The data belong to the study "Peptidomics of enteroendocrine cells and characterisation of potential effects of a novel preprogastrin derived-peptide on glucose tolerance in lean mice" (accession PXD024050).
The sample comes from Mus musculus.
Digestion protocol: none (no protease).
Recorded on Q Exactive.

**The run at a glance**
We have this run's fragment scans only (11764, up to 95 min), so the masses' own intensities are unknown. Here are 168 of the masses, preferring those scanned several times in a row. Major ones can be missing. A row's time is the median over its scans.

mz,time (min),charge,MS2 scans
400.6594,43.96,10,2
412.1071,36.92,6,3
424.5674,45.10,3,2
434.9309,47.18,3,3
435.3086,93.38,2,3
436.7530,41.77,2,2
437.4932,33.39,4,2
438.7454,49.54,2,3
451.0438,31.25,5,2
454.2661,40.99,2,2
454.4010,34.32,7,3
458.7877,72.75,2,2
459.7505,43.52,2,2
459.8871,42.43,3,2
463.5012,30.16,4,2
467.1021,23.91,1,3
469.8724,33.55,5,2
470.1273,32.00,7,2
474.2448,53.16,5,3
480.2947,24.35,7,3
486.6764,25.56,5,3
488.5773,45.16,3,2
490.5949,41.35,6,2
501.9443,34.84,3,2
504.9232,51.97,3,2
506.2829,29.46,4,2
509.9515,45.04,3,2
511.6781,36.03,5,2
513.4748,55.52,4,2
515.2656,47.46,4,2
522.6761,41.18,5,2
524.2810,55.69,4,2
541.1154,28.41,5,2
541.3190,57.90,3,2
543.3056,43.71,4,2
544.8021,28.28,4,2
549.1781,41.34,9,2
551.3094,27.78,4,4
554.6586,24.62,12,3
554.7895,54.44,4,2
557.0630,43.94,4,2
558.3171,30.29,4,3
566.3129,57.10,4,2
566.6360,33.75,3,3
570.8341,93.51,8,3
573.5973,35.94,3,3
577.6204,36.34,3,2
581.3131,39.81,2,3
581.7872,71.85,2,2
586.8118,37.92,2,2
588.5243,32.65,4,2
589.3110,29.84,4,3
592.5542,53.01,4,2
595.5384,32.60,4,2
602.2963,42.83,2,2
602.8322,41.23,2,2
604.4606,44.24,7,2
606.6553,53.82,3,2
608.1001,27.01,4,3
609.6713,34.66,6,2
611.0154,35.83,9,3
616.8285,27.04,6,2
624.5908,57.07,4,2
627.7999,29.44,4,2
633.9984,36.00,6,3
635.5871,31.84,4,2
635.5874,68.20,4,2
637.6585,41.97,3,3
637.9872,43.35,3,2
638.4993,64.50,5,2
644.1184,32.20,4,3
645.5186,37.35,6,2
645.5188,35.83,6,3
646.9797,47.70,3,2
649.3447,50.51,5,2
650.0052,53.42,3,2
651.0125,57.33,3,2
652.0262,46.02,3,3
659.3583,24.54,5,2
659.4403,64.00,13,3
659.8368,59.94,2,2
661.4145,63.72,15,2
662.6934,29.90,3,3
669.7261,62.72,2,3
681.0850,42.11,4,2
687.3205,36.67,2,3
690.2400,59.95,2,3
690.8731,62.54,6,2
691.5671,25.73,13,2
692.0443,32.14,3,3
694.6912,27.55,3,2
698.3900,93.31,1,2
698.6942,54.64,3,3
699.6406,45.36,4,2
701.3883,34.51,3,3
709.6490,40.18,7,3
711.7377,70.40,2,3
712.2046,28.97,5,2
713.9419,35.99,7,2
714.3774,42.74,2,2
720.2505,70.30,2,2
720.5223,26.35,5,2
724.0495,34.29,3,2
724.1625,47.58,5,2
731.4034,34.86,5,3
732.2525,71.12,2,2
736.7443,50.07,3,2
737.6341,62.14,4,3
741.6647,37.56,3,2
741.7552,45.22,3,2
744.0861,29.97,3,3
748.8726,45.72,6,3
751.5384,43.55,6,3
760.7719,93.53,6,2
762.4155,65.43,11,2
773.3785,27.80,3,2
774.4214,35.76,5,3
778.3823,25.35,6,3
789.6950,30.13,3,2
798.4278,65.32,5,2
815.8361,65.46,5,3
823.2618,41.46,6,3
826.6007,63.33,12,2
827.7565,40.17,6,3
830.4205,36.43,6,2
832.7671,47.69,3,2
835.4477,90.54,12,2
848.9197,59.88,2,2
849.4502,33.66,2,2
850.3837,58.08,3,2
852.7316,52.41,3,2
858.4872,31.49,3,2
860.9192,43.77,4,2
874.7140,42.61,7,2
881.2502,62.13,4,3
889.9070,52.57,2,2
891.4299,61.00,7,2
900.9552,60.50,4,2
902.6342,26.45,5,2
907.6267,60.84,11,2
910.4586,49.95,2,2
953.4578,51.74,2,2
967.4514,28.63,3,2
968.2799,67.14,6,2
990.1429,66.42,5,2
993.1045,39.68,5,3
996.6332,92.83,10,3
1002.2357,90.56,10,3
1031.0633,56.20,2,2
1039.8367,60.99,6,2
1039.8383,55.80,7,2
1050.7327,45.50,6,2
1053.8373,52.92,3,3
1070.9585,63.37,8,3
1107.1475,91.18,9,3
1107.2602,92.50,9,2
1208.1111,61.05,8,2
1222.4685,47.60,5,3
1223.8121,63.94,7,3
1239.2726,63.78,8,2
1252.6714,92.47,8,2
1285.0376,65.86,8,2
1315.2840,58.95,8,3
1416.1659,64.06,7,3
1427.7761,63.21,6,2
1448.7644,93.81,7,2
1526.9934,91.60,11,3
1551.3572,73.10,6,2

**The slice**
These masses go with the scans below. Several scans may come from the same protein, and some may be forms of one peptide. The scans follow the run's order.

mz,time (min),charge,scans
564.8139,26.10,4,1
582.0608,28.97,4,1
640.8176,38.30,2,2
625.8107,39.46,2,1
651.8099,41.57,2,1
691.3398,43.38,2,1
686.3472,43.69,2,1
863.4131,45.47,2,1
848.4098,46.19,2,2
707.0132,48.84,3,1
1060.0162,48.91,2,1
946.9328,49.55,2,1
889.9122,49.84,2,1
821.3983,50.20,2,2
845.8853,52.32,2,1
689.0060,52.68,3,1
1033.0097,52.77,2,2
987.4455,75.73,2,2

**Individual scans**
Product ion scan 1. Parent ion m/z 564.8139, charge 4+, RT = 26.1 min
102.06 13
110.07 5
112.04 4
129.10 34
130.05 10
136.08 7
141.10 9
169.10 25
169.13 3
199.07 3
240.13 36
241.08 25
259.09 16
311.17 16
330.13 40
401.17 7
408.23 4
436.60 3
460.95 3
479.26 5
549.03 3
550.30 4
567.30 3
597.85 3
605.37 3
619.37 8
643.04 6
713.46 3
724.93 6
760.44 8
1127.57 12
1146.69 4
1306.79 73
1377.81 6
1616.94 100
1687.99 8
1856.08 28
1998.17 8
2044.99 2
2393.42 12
Annotation: y(7) = 713.46; y(12)++ = 605.37; y(13) = 1306.79; y(14) = 1377.81; y(15)++ = 724.93; y(16)++ = 760.44; y(17) = 1616.94; y(18) = 1687.99; y(20) = 1856.08; y(20)+++ = 619.37; y(21)+++ = 643.04; y(22) = 1998.17; b(1) = 130.05; b(2) = 259.09; b(3) = 330.13; b(4) = 401.17; b(2)-H2O = 241.08; a(1) = 102.06; int(AP-CO) = 141.10; int(AP) = 169.10; int(AAP) = 240.13; int(AAPA) = 311.17; int(PAAPA) = 408.23; int(PAAPAA) = 479.26
Shortlist:
  (+42.01)-SEAAPAAPAAAPPAEKAPAKKKAA | high
Source protein: Histone H1.2 (H1-2, P15864)

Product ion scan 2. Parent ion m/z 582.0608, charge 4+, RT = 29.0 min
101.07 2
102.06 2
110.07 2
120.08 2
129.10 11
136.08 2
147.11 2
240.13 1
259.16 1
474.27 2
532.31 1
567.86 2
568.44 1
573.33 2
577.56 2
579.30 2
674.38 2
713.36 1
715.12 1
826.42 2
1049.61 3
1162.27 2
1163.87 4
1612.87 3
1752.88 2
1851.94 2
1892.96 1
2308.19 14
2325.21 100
Annotation: y(1) = 147.11; y(4) = 474.27; y(5) = 573.33; y(6) = 674.38; y(14) = 1612.87; b(6) = 713.36; b(14)++ = 826.42; b(15) = 1752.88; b(16) = 1851.94; y(1)-H2O = 129.10; precursor-H2O++++ = 577.56; precursor = 2325.21; imm Q = 101.07; imm E = 102.06
Shortlist:
  NRELAEGEKRLPEETVAQQK | fairly high
Source protein: Ladinin-1 (Lad1, P57016)

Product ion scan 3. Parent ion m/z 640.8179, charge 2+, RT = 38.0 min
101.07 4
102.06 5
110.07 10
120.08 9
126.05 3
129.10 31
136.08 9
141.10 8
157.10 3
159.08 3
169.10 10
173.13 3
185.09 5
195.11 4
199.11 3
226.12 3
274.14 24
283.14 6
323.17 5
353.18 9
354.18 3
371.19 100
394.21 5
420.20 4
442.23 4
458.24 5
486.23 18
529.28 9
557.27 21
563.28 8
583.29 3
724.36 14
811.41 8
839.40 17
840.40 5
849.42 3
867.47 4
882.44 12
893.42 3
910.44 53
Annotation: y(3) = 274.14; y(4) = 371.19; y(5) = 442.23; y(8) = 724.36; b(2) = 169.10; b(4) = 323.17; b(5) = 394.21; b(6) = 557.27; b(9) = 839.40; b(10) = 910.44; y(2)-H2O = 159.08; y(4)-H2O = 353.18; b(10)-NH3 = 893.42; a(2) = 141.10; a(6) = 529.28; a(9) = 811.41; int(PS-CO) = 157.10; int(PS) = 185.09; int(PP) = 195.11; int(PGA) = 226.12; int(PGQ) = 283.14; int(PGQA) = 354.18; int(PPGAY) = 486.23; int(PPGAYP) = 583.29; imm Q = 101.07; imm Y = 136.08
Shortlist:
  APPGAYPGQAPPSA | high
Source protein: Galectin-3 (Lgals3, P16110)

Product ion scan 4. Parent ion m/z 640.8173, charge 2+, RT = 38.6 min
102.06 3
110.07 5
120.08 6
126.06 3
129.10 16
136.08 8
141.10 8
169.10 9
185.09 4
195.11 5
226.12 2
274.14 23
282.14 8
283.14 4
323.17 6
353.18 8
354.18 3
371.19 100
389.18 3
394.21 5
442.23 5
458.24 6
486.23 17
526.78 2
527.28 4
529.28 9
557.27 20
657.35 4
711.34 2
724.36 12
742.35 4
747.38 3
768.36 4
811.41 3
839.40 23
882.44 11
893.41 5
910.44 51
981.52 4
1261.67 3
The same precursor as scan 3. The peaks in common include scan 3's b(5), b(6), b(9), b(10), y(3), y(4), y(5) and y(8).
Annotation: y(3) = 274.14; y(4) = 371.19; y(5) = 442.23; y(8) = 724.36; b(2) = 169.10; b(4) = 323.17; b(5) = 394.21; b(6) = 557.27; b(8) = 711.34; b(9) = 839.40; b(10) = 910.44; y(4)-H2O = 353.18; b(10)-NH3 = 893.41; a(2) = 141.10; a(6) = 529.28; a(9) = 811.41; a(10) = 882.44; int(PS) = 185.09; int(PP) = 195.11; int(PGA) = 226.12; int(PPS) = 282.14; int(PGQ) = 283.14; int(PGQA) = 354.18; int(PGAY) = 389.18; int(PPGAY) = 486.23; imm Y = 136.08
Shortlist:
  APPGAYPGQAPPSA | high
Source protein: Galectin-3 (Lgals3, P16110)

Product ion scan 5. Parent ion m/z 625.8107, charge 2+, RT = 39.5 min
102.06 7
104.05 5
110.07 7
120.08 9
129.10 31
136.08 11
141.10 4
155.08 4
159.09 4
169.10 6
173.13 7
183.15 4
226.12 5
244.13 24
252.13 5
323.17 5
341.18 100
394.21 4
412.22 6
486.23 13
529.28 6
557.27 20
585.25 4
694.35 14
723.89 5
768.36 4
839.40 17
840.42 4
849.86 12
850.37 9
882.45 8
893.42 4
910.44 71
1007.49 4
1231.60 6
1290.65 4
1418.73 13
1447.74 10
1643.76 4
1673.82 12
Annotation: y(3) = 244.13; y(4) = 341.18; y(5) = 412.22; y(8) = 694.35; b(2) = 169.10; b(4) = 323.17; b(5) = 394.21; b(6) = 557.27; b(9) = 839.40; b(10) = 910.44; b(11) = 1007.49; y(3)-H2O = 226.12; b(10)-NH3 = 893.42; a(2) = 141.10; a(6) = 529.28; a(10) = 882.45; int(PG) = 155.08; int(PPG) = 252.13; int(PPGAY) = 486.23; imm Y = 136.08
Shortlist:
  APPGAYPGQAPPGA | high
Source protein: Galectin-3 (Lgals3, P16110)

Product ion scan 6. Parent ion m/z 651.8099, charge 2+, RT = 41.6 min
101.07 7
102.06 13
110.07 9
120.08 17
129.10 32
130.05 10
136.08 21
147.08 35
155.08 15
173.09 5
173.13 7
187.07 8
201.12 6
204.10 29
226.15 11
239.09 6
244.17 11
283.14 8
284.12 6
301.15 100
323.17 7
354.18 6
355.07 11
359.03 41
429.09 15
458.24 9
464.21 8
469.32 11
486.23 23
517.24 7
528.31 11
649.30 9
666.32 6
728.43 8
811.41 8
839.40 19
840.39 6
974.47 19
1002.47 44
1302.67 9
Annotation: y(1) = 147.08; y(2) = 204.10; y(3) = 301.15; y(4) = 464.21; b(5) = 517.24; b(9) = 839.40; b(10) = 1002.47; y(1)-NH3 = 130.05; y(2)-NH3 = 187.07; y(3)-H2O = 283.14; y(3)-NH3 = 284.12; y(9)-NH3 = 840.39; a(9) = 811.41; a(10) = 974.47; int(PG) = 155.08; int(APPG) = 323.17; int(PGQA) = 354.18; int(PPGAY) = 486.23; imm Q = 101.07; imm Y = 136.08
Shortlist:
  YPGQAPPGAYPGQ | fairly high
Source protein: Galectin-3 (Lgals3, P16110)

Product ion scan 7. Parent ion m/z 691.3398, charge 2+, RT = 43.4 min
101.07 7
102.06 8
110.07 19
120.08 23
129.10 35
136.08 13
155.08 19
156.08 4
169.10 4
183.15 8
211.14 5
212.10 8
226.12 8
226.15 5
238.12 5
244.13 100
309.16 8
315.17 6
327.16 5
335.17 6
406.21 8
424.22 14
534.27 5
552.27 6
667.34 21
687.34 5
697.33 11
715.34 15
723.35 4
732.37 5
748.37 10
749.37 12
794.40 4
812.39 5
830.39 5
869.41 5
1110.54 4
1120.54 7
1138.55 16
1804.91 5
Annotation: y(3) = 244.13; y(4) = 315.17; y(8) = 667.34; y(9) = 830.39; b(2) = 155.08; b(4) = 327.16; b(5) = 424.22; b(7) = 552.27; b(8) = 715.34; b(9) = 812.39; b(10) = 869.41; b(13) = 1138.55; y(3)-H2O = 226.12; b(3)-H2O = 238.12; b(4)-H2O = 309.16; b(5)-H2O = 406.21; b(7)-H2O = 534.27; b(8)-H2O = 697.33; b(13)-H2O = 1120.54; int(AP) = 169.10; imm Y = 136.08
Shortlist:
  GPTAPGAYPGPTAPGA | high
Source protein: Galectin-3 (Lgals3, P16110)

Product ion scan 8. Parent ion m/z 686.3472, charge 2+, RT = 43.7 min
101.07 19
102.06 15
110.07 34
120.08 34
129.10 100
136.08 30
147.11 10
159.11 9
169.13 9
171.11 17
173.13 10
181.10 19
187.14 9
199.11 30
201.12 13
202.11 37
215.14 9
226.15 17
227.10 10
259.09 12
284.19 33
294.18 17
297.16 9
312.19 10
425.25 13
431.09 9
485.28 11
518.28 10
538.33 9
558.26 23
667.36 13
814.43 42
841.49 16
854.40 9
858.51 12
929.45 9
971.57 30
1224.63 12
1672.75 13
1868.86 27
Annotation: y(4) = 518.28; y(7) = 814.43; y(8) = 929.45; b(2) = 199.11; b(3) = 312.19; b(5) = 558.26; b(8) = 854.40; b(11) = 1224.63; y(2)-H2O = 259.09; b(2)-H2O = 181.10; b(3)-H2O = 294.18; a(2) = 171.11; int(PAQ) = 297.16; int(PAQK) = 425.25; int(PAQKI) = 538.33; imm Q = 101.07; imm E = 102.06
Shortlist:
  PTIMDPAQKIEE | high
Source protein: Pyrethroid hydrolase Ces2e (Ces2e, Q8BK48)

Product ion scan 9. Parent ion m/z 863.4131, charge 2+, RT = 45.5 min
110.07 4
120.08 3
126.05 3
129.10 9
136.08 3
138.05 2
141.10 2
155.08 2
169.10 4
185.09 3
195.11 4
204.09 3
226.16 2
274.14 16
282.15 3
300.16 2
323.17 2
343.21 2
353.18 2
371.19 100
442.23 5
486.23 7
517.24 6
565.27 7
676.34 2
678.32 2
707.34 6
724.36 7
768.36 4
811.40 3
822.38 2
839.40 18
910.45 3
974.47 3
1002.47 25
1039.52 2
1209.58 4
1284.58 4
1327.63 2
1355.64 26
Relative to scan 6, this peptide measures about 423.21 Da heavier. Shared peaks include that scan's b(5), b(9) and b(10). Shifted by that mass: that scan's y(3) to 724.36 (y(8) here).
Annotation: y(3) = 274.14; y(4) = 371.19; y(5) = 442.23; y(8) = 724.36; y(13) = 1209.58; b(5) = 517.24; b(8) = 768.36; b(9) = 839.40; b(10) = 1002.47; b(14) = 1355.64; y(4)-H2O = 353.18; b(9)-NH3 = 822.38; a(10) = 974.47; int(AP-CO) = 141.10; int(PG) = 155.08; int(AP) = 169.10; int(PS) = 185.09; int(PP) = 195.11; int(PPS) = 282.15; int(APPG) = 323.17; int(PPGAY) = 486.23; imm Y = 136.08
Shortlist:
  YPGQAPPGAYPGQAPPSA | fairly high
Source protein: Galectin-3 (Lgals3, P16110)

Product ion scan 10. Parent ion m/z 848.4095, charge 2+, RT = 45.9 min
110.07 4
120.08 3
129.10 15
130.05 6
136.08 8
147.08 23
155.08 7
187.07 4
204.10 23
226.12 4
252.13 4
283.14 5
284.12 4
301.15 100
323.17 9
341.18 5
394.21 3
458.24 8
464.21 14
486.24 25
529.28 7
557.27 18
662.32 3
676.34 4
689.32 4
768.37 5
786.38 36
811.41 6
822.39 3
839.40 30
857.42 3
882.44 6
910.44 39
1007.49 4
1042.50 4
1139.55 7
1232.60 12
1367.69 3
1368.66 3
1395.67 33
Relative to scan 6, the neutral mass is about 393.20 Da heavier. Shared peaks include scan 6's y(1), y(2), y(3) and y(4). Moved by the same mass: that scan's b(5) to 910.44 (b(10) here), b(9) to 1232.60 (b(14) here), b(10) to 1395.67 (b(15) here).
Annotation: y(1) = 147.08; y(2) = 204.10; y(3) = 301.15; y(4) = 464.21; y(7) = 689.32; y(8) = 786.38; y(9) = 857.42; y(11) = 1042.50; y(12) = 1139.55; b(4) = 323.17; b(5) = 394.21; b(6) = 557.27; b(9) = 839.40; b(10) = 910.44; b(11) = 1007.49; b(14) = 1232.60; b(15) = 1395.67; y(1)-NH3 = 130.05; y(2)-NH3 = 187.07; y(3)-H2O = 283.14; y(3)-NH3 = 284.12; a(6) = 529.28; a(9) = 811.41; a(10) = 882.44; int(PG) = 155.08; int(PGA) = 226.12; int(PPG) = 252.13; int(PPGAY) = 486.24; imm Y = 136.08
Shortlist:
  APPGAYPGQAPPGAYPGQ | high
Source protein: Galectin-3 (Lgals3, P16110)

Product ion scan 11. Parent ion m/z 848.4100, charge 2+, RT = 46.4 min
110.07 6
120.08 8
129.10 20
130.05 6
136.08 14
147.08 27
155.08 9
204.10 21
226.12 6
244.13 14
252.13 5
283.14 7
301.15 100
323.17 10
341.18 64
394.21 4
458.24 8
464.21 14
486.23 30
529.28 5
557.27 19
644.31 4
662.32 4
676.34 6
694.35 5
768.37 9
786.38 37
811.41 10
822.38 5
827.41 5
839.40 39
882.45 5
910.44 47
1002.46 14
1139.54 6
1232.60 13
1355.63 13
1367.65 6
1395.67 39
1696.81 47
Same precursor as scan 10. Recurring here: that scan's b(14), b(15), y(1), y(2), y(3), y(4), y(8) and y(12).
Annotation: y(1) = 147.08; y(2) = 204.10; y(3) = 301.15; y(4) = 464.21; y(8) = 786.38; y(12) = 1139.54; b(4) = 323.17; b(5) = 394.21; b(6) = 557.27; b(9) = 839.40; b(10) = 910.44; b(14) = 1232.60; b(15) = 1395.67; y(1)-NH3 = 130.05; y(3)-H2O = 283.14; b(9)-NH3 = 822.38; a(6) = 529.28; a(9) = 811.41; a(10) = 882.45; int(PG) = 155.08; int(PGA) = 226.12; int(PPG) = 252.13; int(PPGAY) = 486.23; imm Y = 136.08
Shortlist:
  APPGAYPGQAPPGAYPGQ | high
Source protein: Galectin-3 (Lgals3, P16110)

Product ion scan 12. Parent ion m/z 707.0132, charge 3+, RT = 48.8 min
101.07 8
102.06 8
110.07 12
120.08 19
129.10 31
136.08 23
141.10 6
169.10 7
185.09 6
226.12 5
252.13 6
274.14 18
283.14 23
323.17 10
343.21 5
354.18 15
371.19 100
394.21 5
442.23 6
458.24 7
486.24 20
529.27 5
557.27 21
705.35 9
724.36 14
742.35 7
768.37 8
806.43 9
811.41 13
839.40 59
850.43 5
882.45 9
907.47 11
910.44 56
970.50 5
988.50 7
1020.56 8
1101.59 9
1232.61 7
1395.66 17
Against scan 9, this peptide measures about 393.21 Da heavier. The peaks in common include that scan's y(3), y(4), y(5) and y(8). Moved by the same mass: that scan's b(5) to 910.44 (b(10) here), b(9) to 1232.61 (b(14) here), b(10) to 1395.66 (b(15) here).
Annotation: y(3) = 274.14; y(4) = 371.19; y(5) = 442.23; y(8) = 724.36; b(2) = 169.10; b(4) = 323.17; b(5) = 394.21; b(6) = 557.27; b(9) = 839.40; b(10) = 910.44; b(14) = 1232.61; b(15) = 1395.66; a(2) = 141.10; a(6) = 529.27; a(9) = 811.41; a(10) = 882.45; int(PS) = 185.09; int(PGA) = 226.12; int(PPG) = 252.13; int(PGQ) = 283.14; int(PGQA) = 354.18; int(PPGAY) = 486.24; imm Q = 101.07; imm Y = 136.08
Shortlist:
  APPGAYPGQAPPGAYPGQAPPSA | high
Source protein: Galectin-3 (Lgals3, P16110)

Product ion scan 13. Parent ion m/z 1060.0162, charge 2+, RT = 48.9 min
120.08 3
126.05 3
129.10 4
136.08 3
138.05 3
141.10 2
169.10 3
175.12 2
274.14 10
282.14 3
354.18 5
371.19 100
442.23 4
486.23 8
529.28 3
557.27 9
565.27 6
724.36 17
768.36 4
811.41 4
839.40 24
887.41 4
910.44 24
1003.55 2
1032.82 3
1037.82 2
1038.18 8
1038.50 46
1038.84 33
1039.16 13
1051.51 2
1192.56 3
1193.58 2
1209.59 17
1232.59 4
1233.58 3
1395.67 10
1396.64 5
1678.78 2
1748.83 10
Same neutral mass as scan 12, in a different charge state and at about the same time. The peaks in common include that scan's b(9), b(10), b(14), b(15), y(3), y(4), y(5) and y(8).
Annotation: y(3) = 274.14; y(4) = 371.19; y(5) = 442.23; y(8) = 724.36; y(13) = 1209.59; b(2) = 169.10; b(6) = 557.27; b(9) = 839.40; b(10) = 910.44; b(14) = 1232.59; b(15) = 1395.67; b(19) = 1748.83; y(13)-NH3 = 1192.56; a(2) = 141.10; a(6) = 529.28; a(9) = 811.41; precursor-NH3++ = 1051.51; int(PPS) = 282.14; int(PGQA) = 354.18; int(PPGAY) = 486.23; imm Y = 136.08
Shortlist:
  APPGAYPGQAPPGAYPGQAPPSA | fairly high
Source protein: Galectin-3 (Lgals3, P16110)

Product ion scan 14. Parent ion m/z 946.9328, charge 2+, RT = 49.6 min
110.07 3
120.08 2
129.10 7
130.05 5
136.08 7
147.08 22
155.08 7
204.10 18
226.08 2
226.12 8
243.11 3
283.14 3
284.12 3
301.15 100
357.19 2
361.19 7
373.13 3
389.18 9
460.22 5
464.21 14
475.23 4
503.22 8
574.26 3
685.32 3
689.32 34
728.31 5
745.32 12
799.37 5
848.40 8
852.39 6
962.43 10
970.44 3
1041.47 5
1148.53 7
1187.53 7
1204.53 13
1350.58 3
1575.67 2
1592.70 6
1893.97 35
Annotation: y(1) = 147.08; y(2) = 204.10; y(3) = 301.15; y(4) = 464.21; y(7) = 689.32; y(8) = 852.39; y(12) = 1148.53; b(2) = 243.11; b(8) = 745.32; b(11) = 970.44; b(12) = 1041.47; b(13) = 1204.53; b(17) = 1592.70; y(1)-NH3 = 130.05; y(3)-H2O = 283.14; y(3)-NH3 = 284.12; b(2)-NH3 = 226.08; b(17)-NH3 = 1575.67; int(PG) = 155.08; int(QP) = 226.12; int(YPGA) = 389.18; int(PGAAY) = 460.22; int(PGAGGY) = 503.22; imm Y = 136.08
Shortlist:
  NQPGAGGYPGAAYPGAYPGQ | fairly high
Source protein: Galectin-3 (Lgals3, P16110)

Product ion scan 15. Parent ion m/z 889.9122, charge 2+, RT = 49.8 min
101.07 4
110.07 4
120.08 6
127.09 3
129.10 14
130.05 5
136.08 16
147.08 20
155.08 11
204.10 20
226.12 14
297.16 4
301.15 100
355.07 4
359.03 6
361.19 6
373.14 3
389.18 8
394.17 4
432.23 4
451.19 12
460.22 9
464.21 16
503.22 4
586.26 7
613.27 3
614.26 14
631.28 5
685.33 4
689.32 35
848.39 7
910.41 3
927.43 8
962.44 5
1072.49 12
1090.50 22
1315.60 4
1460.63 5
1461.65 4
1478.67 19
Against scan 14, this peptide measures about 114.04 Da lighter. Shared peaks include scan 14's y(1), y(2), y(3), y(4) and y(7). Shifted by that mass: scan 14's b(8) to 631.28 (b(7) here), b(12) to 927.43 (b(11) here), b(13) to 1090.50 (b(12) here), b(17) to 1478.67 (b(16) here).
Annotation: y(1) = 147.08; y(2) = 204.10; y(3) = 301.15; y(4) = 464.21; y(7) = 689.32; b(2) = 226.12; b(7) = 631.28; b(11) = 927.43; b(12) = 1090.50; b(15) = 1315.60; b(16) = 1478.67; y(1)-NH3 = 130.05; b(5)-NH3 = 394.17; b(6)-NH3 = 451.19; b(7)-H2O = 613.27; b(7)-NH3 = 614.26; b(11)-NH3 = 910.41; b(12)-H2O = 1072.49; b(16)-NH3 = 1461.65; a(1) = 101.07; int(PG-CO) = 127.09; int(PG) = 155.08; int(PGAA) = 297.16; int(YPGA) = 389.18; int(PGAAY) = 460.22; int(PGAGGY) = 503.22; imm Y = 136.08
Shortlist:
  QPGAGGYPGAAYPGAYPGQ | fairly high
Source protein: Galectin-3 (Lgals3, P16110)

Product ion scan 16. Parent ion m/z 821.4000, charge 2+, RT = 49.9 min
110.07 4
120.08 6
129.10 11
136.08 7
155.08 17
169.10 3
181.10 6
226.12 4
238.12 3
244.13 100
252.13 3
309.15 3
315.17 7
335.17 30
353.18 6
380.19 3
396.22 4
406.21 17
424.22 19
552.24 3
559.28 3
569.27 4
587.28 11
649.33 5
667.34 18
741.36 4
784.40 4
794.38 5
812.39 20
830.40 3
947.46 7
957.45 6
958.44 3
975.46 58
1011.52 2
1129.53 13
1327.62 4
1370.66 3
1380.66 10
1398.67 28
Compared with scan 7, the neutral mass is about 260.12 Da heavier. Shared peaks include that scan's y(3), y(4), y(8) and y(9). Moved by the same mass: that scan's b(4) to 587.28 (b(6) here), b(7) to 812.39 (b(9) here), b(8) to 975.46 (b(10) here), b(10) to 1129.53 (b(12) here), b(13) to 1398.67 (b(15) here).
Annotation: y(3) = 244.13; y(4) = 315.17; y(8) = 667.34; y(9) = 830.40; b(6) = 587.28; b(8) = 741.36; b(9) = 812.39; b(10) = 975.46; b(12) = 1129.53; b(14) = 1327.62; b(15) = 1398.67; y(3)-H2O = 226.12; y(8)-H2O = 649.33; b(6)-H2O = 569.27; b(9)-H2O = 794.38; b(10)-H2O = 957.45; b(15)-H2O = 1380.66; a(6) = 559.28; a(9) = 784.40; a(10) = 947.46; int(PG) = 155.08; int(AP) = 169.10; int(PGP) = 252.13; int(PGPT) = 353.18; int(PGPTA) = 424.22; imm Y = 136.08
Shortlist:
  YPGPTAPGAYPGPTAPGA | fairly high
Source protein: Galectin-3 (Lgals3, P16110)

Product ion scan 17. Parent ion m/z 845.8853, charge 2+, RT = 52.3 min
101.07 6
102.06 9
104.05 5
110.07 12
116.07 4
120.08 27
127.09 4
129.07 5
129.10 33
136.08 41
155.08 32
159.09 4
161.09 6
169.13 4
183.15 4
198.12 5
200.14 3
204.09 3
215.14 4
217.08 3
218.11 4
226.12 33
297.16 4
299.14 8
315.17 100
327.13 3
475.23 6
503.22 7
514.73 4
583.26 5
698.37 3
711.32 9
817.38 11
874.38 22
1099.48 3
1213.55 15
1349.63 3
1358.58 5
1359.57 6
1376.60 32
Annotation: y(2) = 161.09; y(3) = 218.11; y(4) = 315.17; y(10) = 817.38; b(8) = 874.38; b(13) = 1213.55; b(14) = 1376.60; y(4)-H2O = 297.16; b(14)-H2O = 1358.58; b(14)-NH3 = 1359.57; int(PG-CO) = 127.09; int(GA) = 129.07; int(PG) = 155.08; int(QP-CO) = 198.12; int(QP) = 226.12; int(PGAGGY) = 503.22; int(PGAWGN) = 583.26; imm Q = 101.07; imm Y = 136.08; imm W = 159.09
Shortlist:
  YPGAWGNQPGAGGYPGAA | fairly high
Source protein: Galectin-3 (Lgals3, P16110)

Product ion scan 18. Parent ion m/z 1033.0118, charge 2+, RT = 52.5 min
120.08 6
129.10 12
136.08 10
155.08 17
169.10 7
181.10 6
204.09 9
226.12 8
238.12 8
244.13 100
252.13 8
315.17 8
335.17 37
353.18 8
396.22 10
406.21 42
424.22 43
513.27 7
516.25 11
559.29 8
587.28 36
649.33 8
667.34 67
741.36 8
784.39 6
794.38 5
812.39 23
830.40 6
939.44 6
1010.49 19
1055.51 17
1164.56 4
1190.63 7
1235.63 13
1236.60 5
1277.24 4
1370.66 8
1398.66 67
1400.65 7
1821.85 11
Relative to scan 16, this peptide measures about 423.22 Da heavier. Recurring here: that scan's y(3), y(4), y(8) and y(9). Shifted by that mass: that scan's b(6) to 1010.49 (b(11) here), b(8) to 1164.56 (b(13) here), b(10) to 1398.66 (b(15) here).
Annotation: y(3) = 244.13; y(4) = 315.17; y(6) = 513.27; y(8) = 667.34; y(9) = 830.40; y(12) = 1055.51; b(2) = 169.10; b(4) = 353.18; b(5) = 424.22; b(6) = 587.28; b(8) = 741.36; b(10) = 939.44; b(11) = 1010.49; b(13) = 1164.56; b(15) = 1398.66; b(20) = 1821.85; y(3)-H2O = 226.12; y(8)-H2O = 649.33; y(9)-H2O = 812.39; b(4)-H2O = 335.17; b(5)-H2O = 406.21; a(5) = 396.22; a(6) = 559.29; int(PG) = 155.08; int(PGP) = 252.13; int(PPSAY) = 516.25; imm Y = 136.08
Shortlist:
  APPSAYPGPTAPGAYPGPTAPGA | fairly high
Source protein: Galectin-3 (Lgals3, P16110)

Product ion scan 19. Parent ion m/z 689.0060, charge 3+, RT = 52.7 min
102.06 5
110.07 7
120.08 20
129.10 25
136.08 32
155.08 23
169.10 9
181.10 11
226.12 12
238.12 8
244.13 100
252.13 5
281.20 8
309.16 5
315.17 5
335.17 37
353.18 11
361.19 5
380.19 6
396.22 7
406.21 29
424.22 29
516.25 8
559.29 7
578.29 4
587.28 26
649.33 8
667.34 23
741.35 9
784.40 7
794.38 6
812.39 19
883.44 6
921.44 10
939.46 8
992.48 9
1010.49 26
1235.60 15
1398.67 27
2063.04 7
The same neutral mass as scan 18, at another charge and at about the same time. Recurring here: scan 18's b(6), b(8), b(10), b(11), b(15), y(3), y(4) and y(8).
Annotation: y(3) = 244.13; y(4) = 315.17; y(8) = 667.34; b(2) = 169.10; b(4) = 353.18; b(5) = 424.22; b(6) = 587.28; b(8) = 741.35; b(10) = 939.46; b(11) = 1010.49; b(14) = 1235.60; b(15) = 1398.67; y(3)-H2O = 226.12; y(8)-H2O = 649.33; y(9)-H2O = 812.39; y(10)-H2O = 883.44; b(4)-H2O = 335.17; b(5)-H2O = 406.21; b(10)-H2O = 921.44; b(11)-H2O = 992.48; a(5) = 396.22; a(6) = 559.29; int(PG) = 155.08; int(PGP) = 252.13; int(PPSAY) = 516.25; imm Y = 136.08
Shortlist:
  APPSAYPGPTAPGAYPGPTAPGA | high
Source protein: Galectin-3 (Lgals3, P16110)

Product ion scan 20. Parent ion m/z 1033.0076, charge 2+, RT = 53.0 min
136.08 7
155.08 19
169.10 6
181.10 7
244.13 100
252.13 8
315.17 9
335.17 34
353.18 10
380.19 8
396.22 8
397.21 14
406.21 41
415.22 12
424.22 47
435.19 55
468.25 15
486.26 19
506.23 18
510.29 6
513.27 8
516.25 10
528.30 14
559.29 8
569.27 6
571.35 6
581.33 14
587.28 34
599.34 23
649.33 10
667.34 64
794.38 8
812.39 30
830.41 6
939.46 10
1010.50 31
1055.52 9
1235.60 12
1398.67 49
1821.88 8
The same neutral mass as scan 19, in a different charge state and at about the same time. The peaks in common include that scan's b(6), b(10), b(11), b(14), b(15), y(3), y(4) and y(8).
Annotation: y(3) = 244.13; y(4) = 315.17; y(6) = 513.27; y(8) = 667.34; y(12) = 1055.52; b(2) = 169.10; b(4) = 353.18; b(5) = 424.22; b(6) = 587.28; b(10) = 939.46; b(11) = 1010.50; b(14) = 1235.60; b(15) = 1398.67; b(20) = 1821.88; y(8)-H2O = 649.33; y(9)-H2O = 812.39; b(4)-H2O = 335.17; b(5)-H2O = 406.21; b(6)-H2O = 569.27; a(5) = 396.22; a(6) = 559.29; int(PG) = 155.08; int(PGP) = 252.13; int(PPSAY) = 516.25; imm Y = 136.08
Shortlist:
  APPSAYPGPTAPGAYPGPTAPGA | high
Source protein: Galectin-3 (Lgals3, P16110)

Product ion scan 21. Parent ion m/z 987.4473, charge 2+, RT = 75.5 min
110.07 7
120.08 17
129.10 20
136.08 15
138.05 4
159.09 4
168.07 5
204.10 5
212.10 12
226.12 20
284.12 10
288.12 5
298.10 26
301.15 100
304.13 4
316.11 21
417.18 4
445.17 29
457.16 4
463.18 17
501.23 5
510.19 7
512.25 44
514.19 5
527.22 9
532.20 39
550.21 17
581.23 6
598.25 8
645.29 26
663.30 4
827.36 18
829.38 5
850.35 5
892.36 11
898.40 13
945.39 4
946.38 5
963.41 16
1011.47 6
Annotation: y(2) = 204.10; y(3) = 301.15; y(5) = 512.25; y(9) = 827.36; y(10) = 898.40; y(11) = 1011.47; b(3) = 316.11; b(4) = 463.18; b(5) = 550.21; b(6) = 663.30; b(8) = 892.36; b(9) = 963.41; y(3)-NH3 = 284.12; b(3)-H2O = 298.10; b(4)-H2O = 445.17; b(5)-H2O = 532.20; b(6)-H2O = 645.29; b(9)-H2O = 945.39; b(9)-NH3 = 946.38; a(3) = 288.12; int(NP) = 212.10; int(PQ) = 226.12; imm F = 120.08
Shortlist:
  (+42.01)-ADSFSLNDALAGSGNPNPQG | high
Source protein: Galectin-3 (Lgals3, P16110)

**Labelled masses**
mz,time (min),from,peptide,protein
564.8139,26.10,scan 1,(+42.01)-SEAAPAAPAAAPPAEKAPAKKKAA,H1-2
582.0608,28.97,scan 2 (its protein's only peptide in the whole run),NRELAEGEKRLPEETVAQQK,Lad1 (rests on one peptide)
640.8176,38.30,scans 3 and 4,APPGAYPGQAPPSA,Lgals3
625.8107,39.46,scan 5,APPGAYPGQAPPGA,Lgals3
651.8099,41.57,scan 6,YPGQAPPGAYPGQ,Lgals3
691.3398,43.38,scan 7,GPTAPGAYPGPTAPGA,Lgals3
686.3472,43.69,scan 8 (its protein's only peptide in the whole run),PTIMDPAQKIEE,Ces2e (rests on one peptide)
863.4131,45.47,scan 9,YPGQAPPGAYPGQAPPSA,Lgals3
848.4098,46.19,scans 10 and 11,APPGAYPGQAPPGAYPGQ,Lgals3
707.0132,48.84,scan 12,APPGAYPGQAPPGAYPGQAPPSA,Lgals3
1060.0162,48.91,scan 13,APPGAYPGQAPPGAYPGQAPPSA,Lgals3
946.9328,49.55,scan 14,NQPGAGGYPGAAYPGAYPGQ,Lgals3
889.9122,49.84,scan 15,QPGAGGYPGAAYPGAYPGQ,Lgals3
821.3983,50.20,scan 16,YPGPTAPGAYPGPTAPGA,Lgals3
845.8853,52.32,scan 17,YPGAWGNQPGAGGYPGAA,Lgals3
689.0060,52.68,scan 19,APPSAYPGPTAPGAYPGPTAPGA,Lgals3
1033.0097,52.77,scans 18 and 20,APPSAYPGPTAPGAYPGPTAPGA,Lgals3
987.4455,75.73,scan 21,(+42.01)-ADSFSLNDALAGSGNPNPQG,Lgals3

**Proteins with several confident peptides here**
- Scans 3, 4, 5, 6, 7, 9, 10, 11, 12, 13, 14, 15, 16, 17, 18, 19, 20 and 21: 13 peptides of Galectin-3 (Lgals3, P16110). These scans cover residues 2-88 of its 264 residues.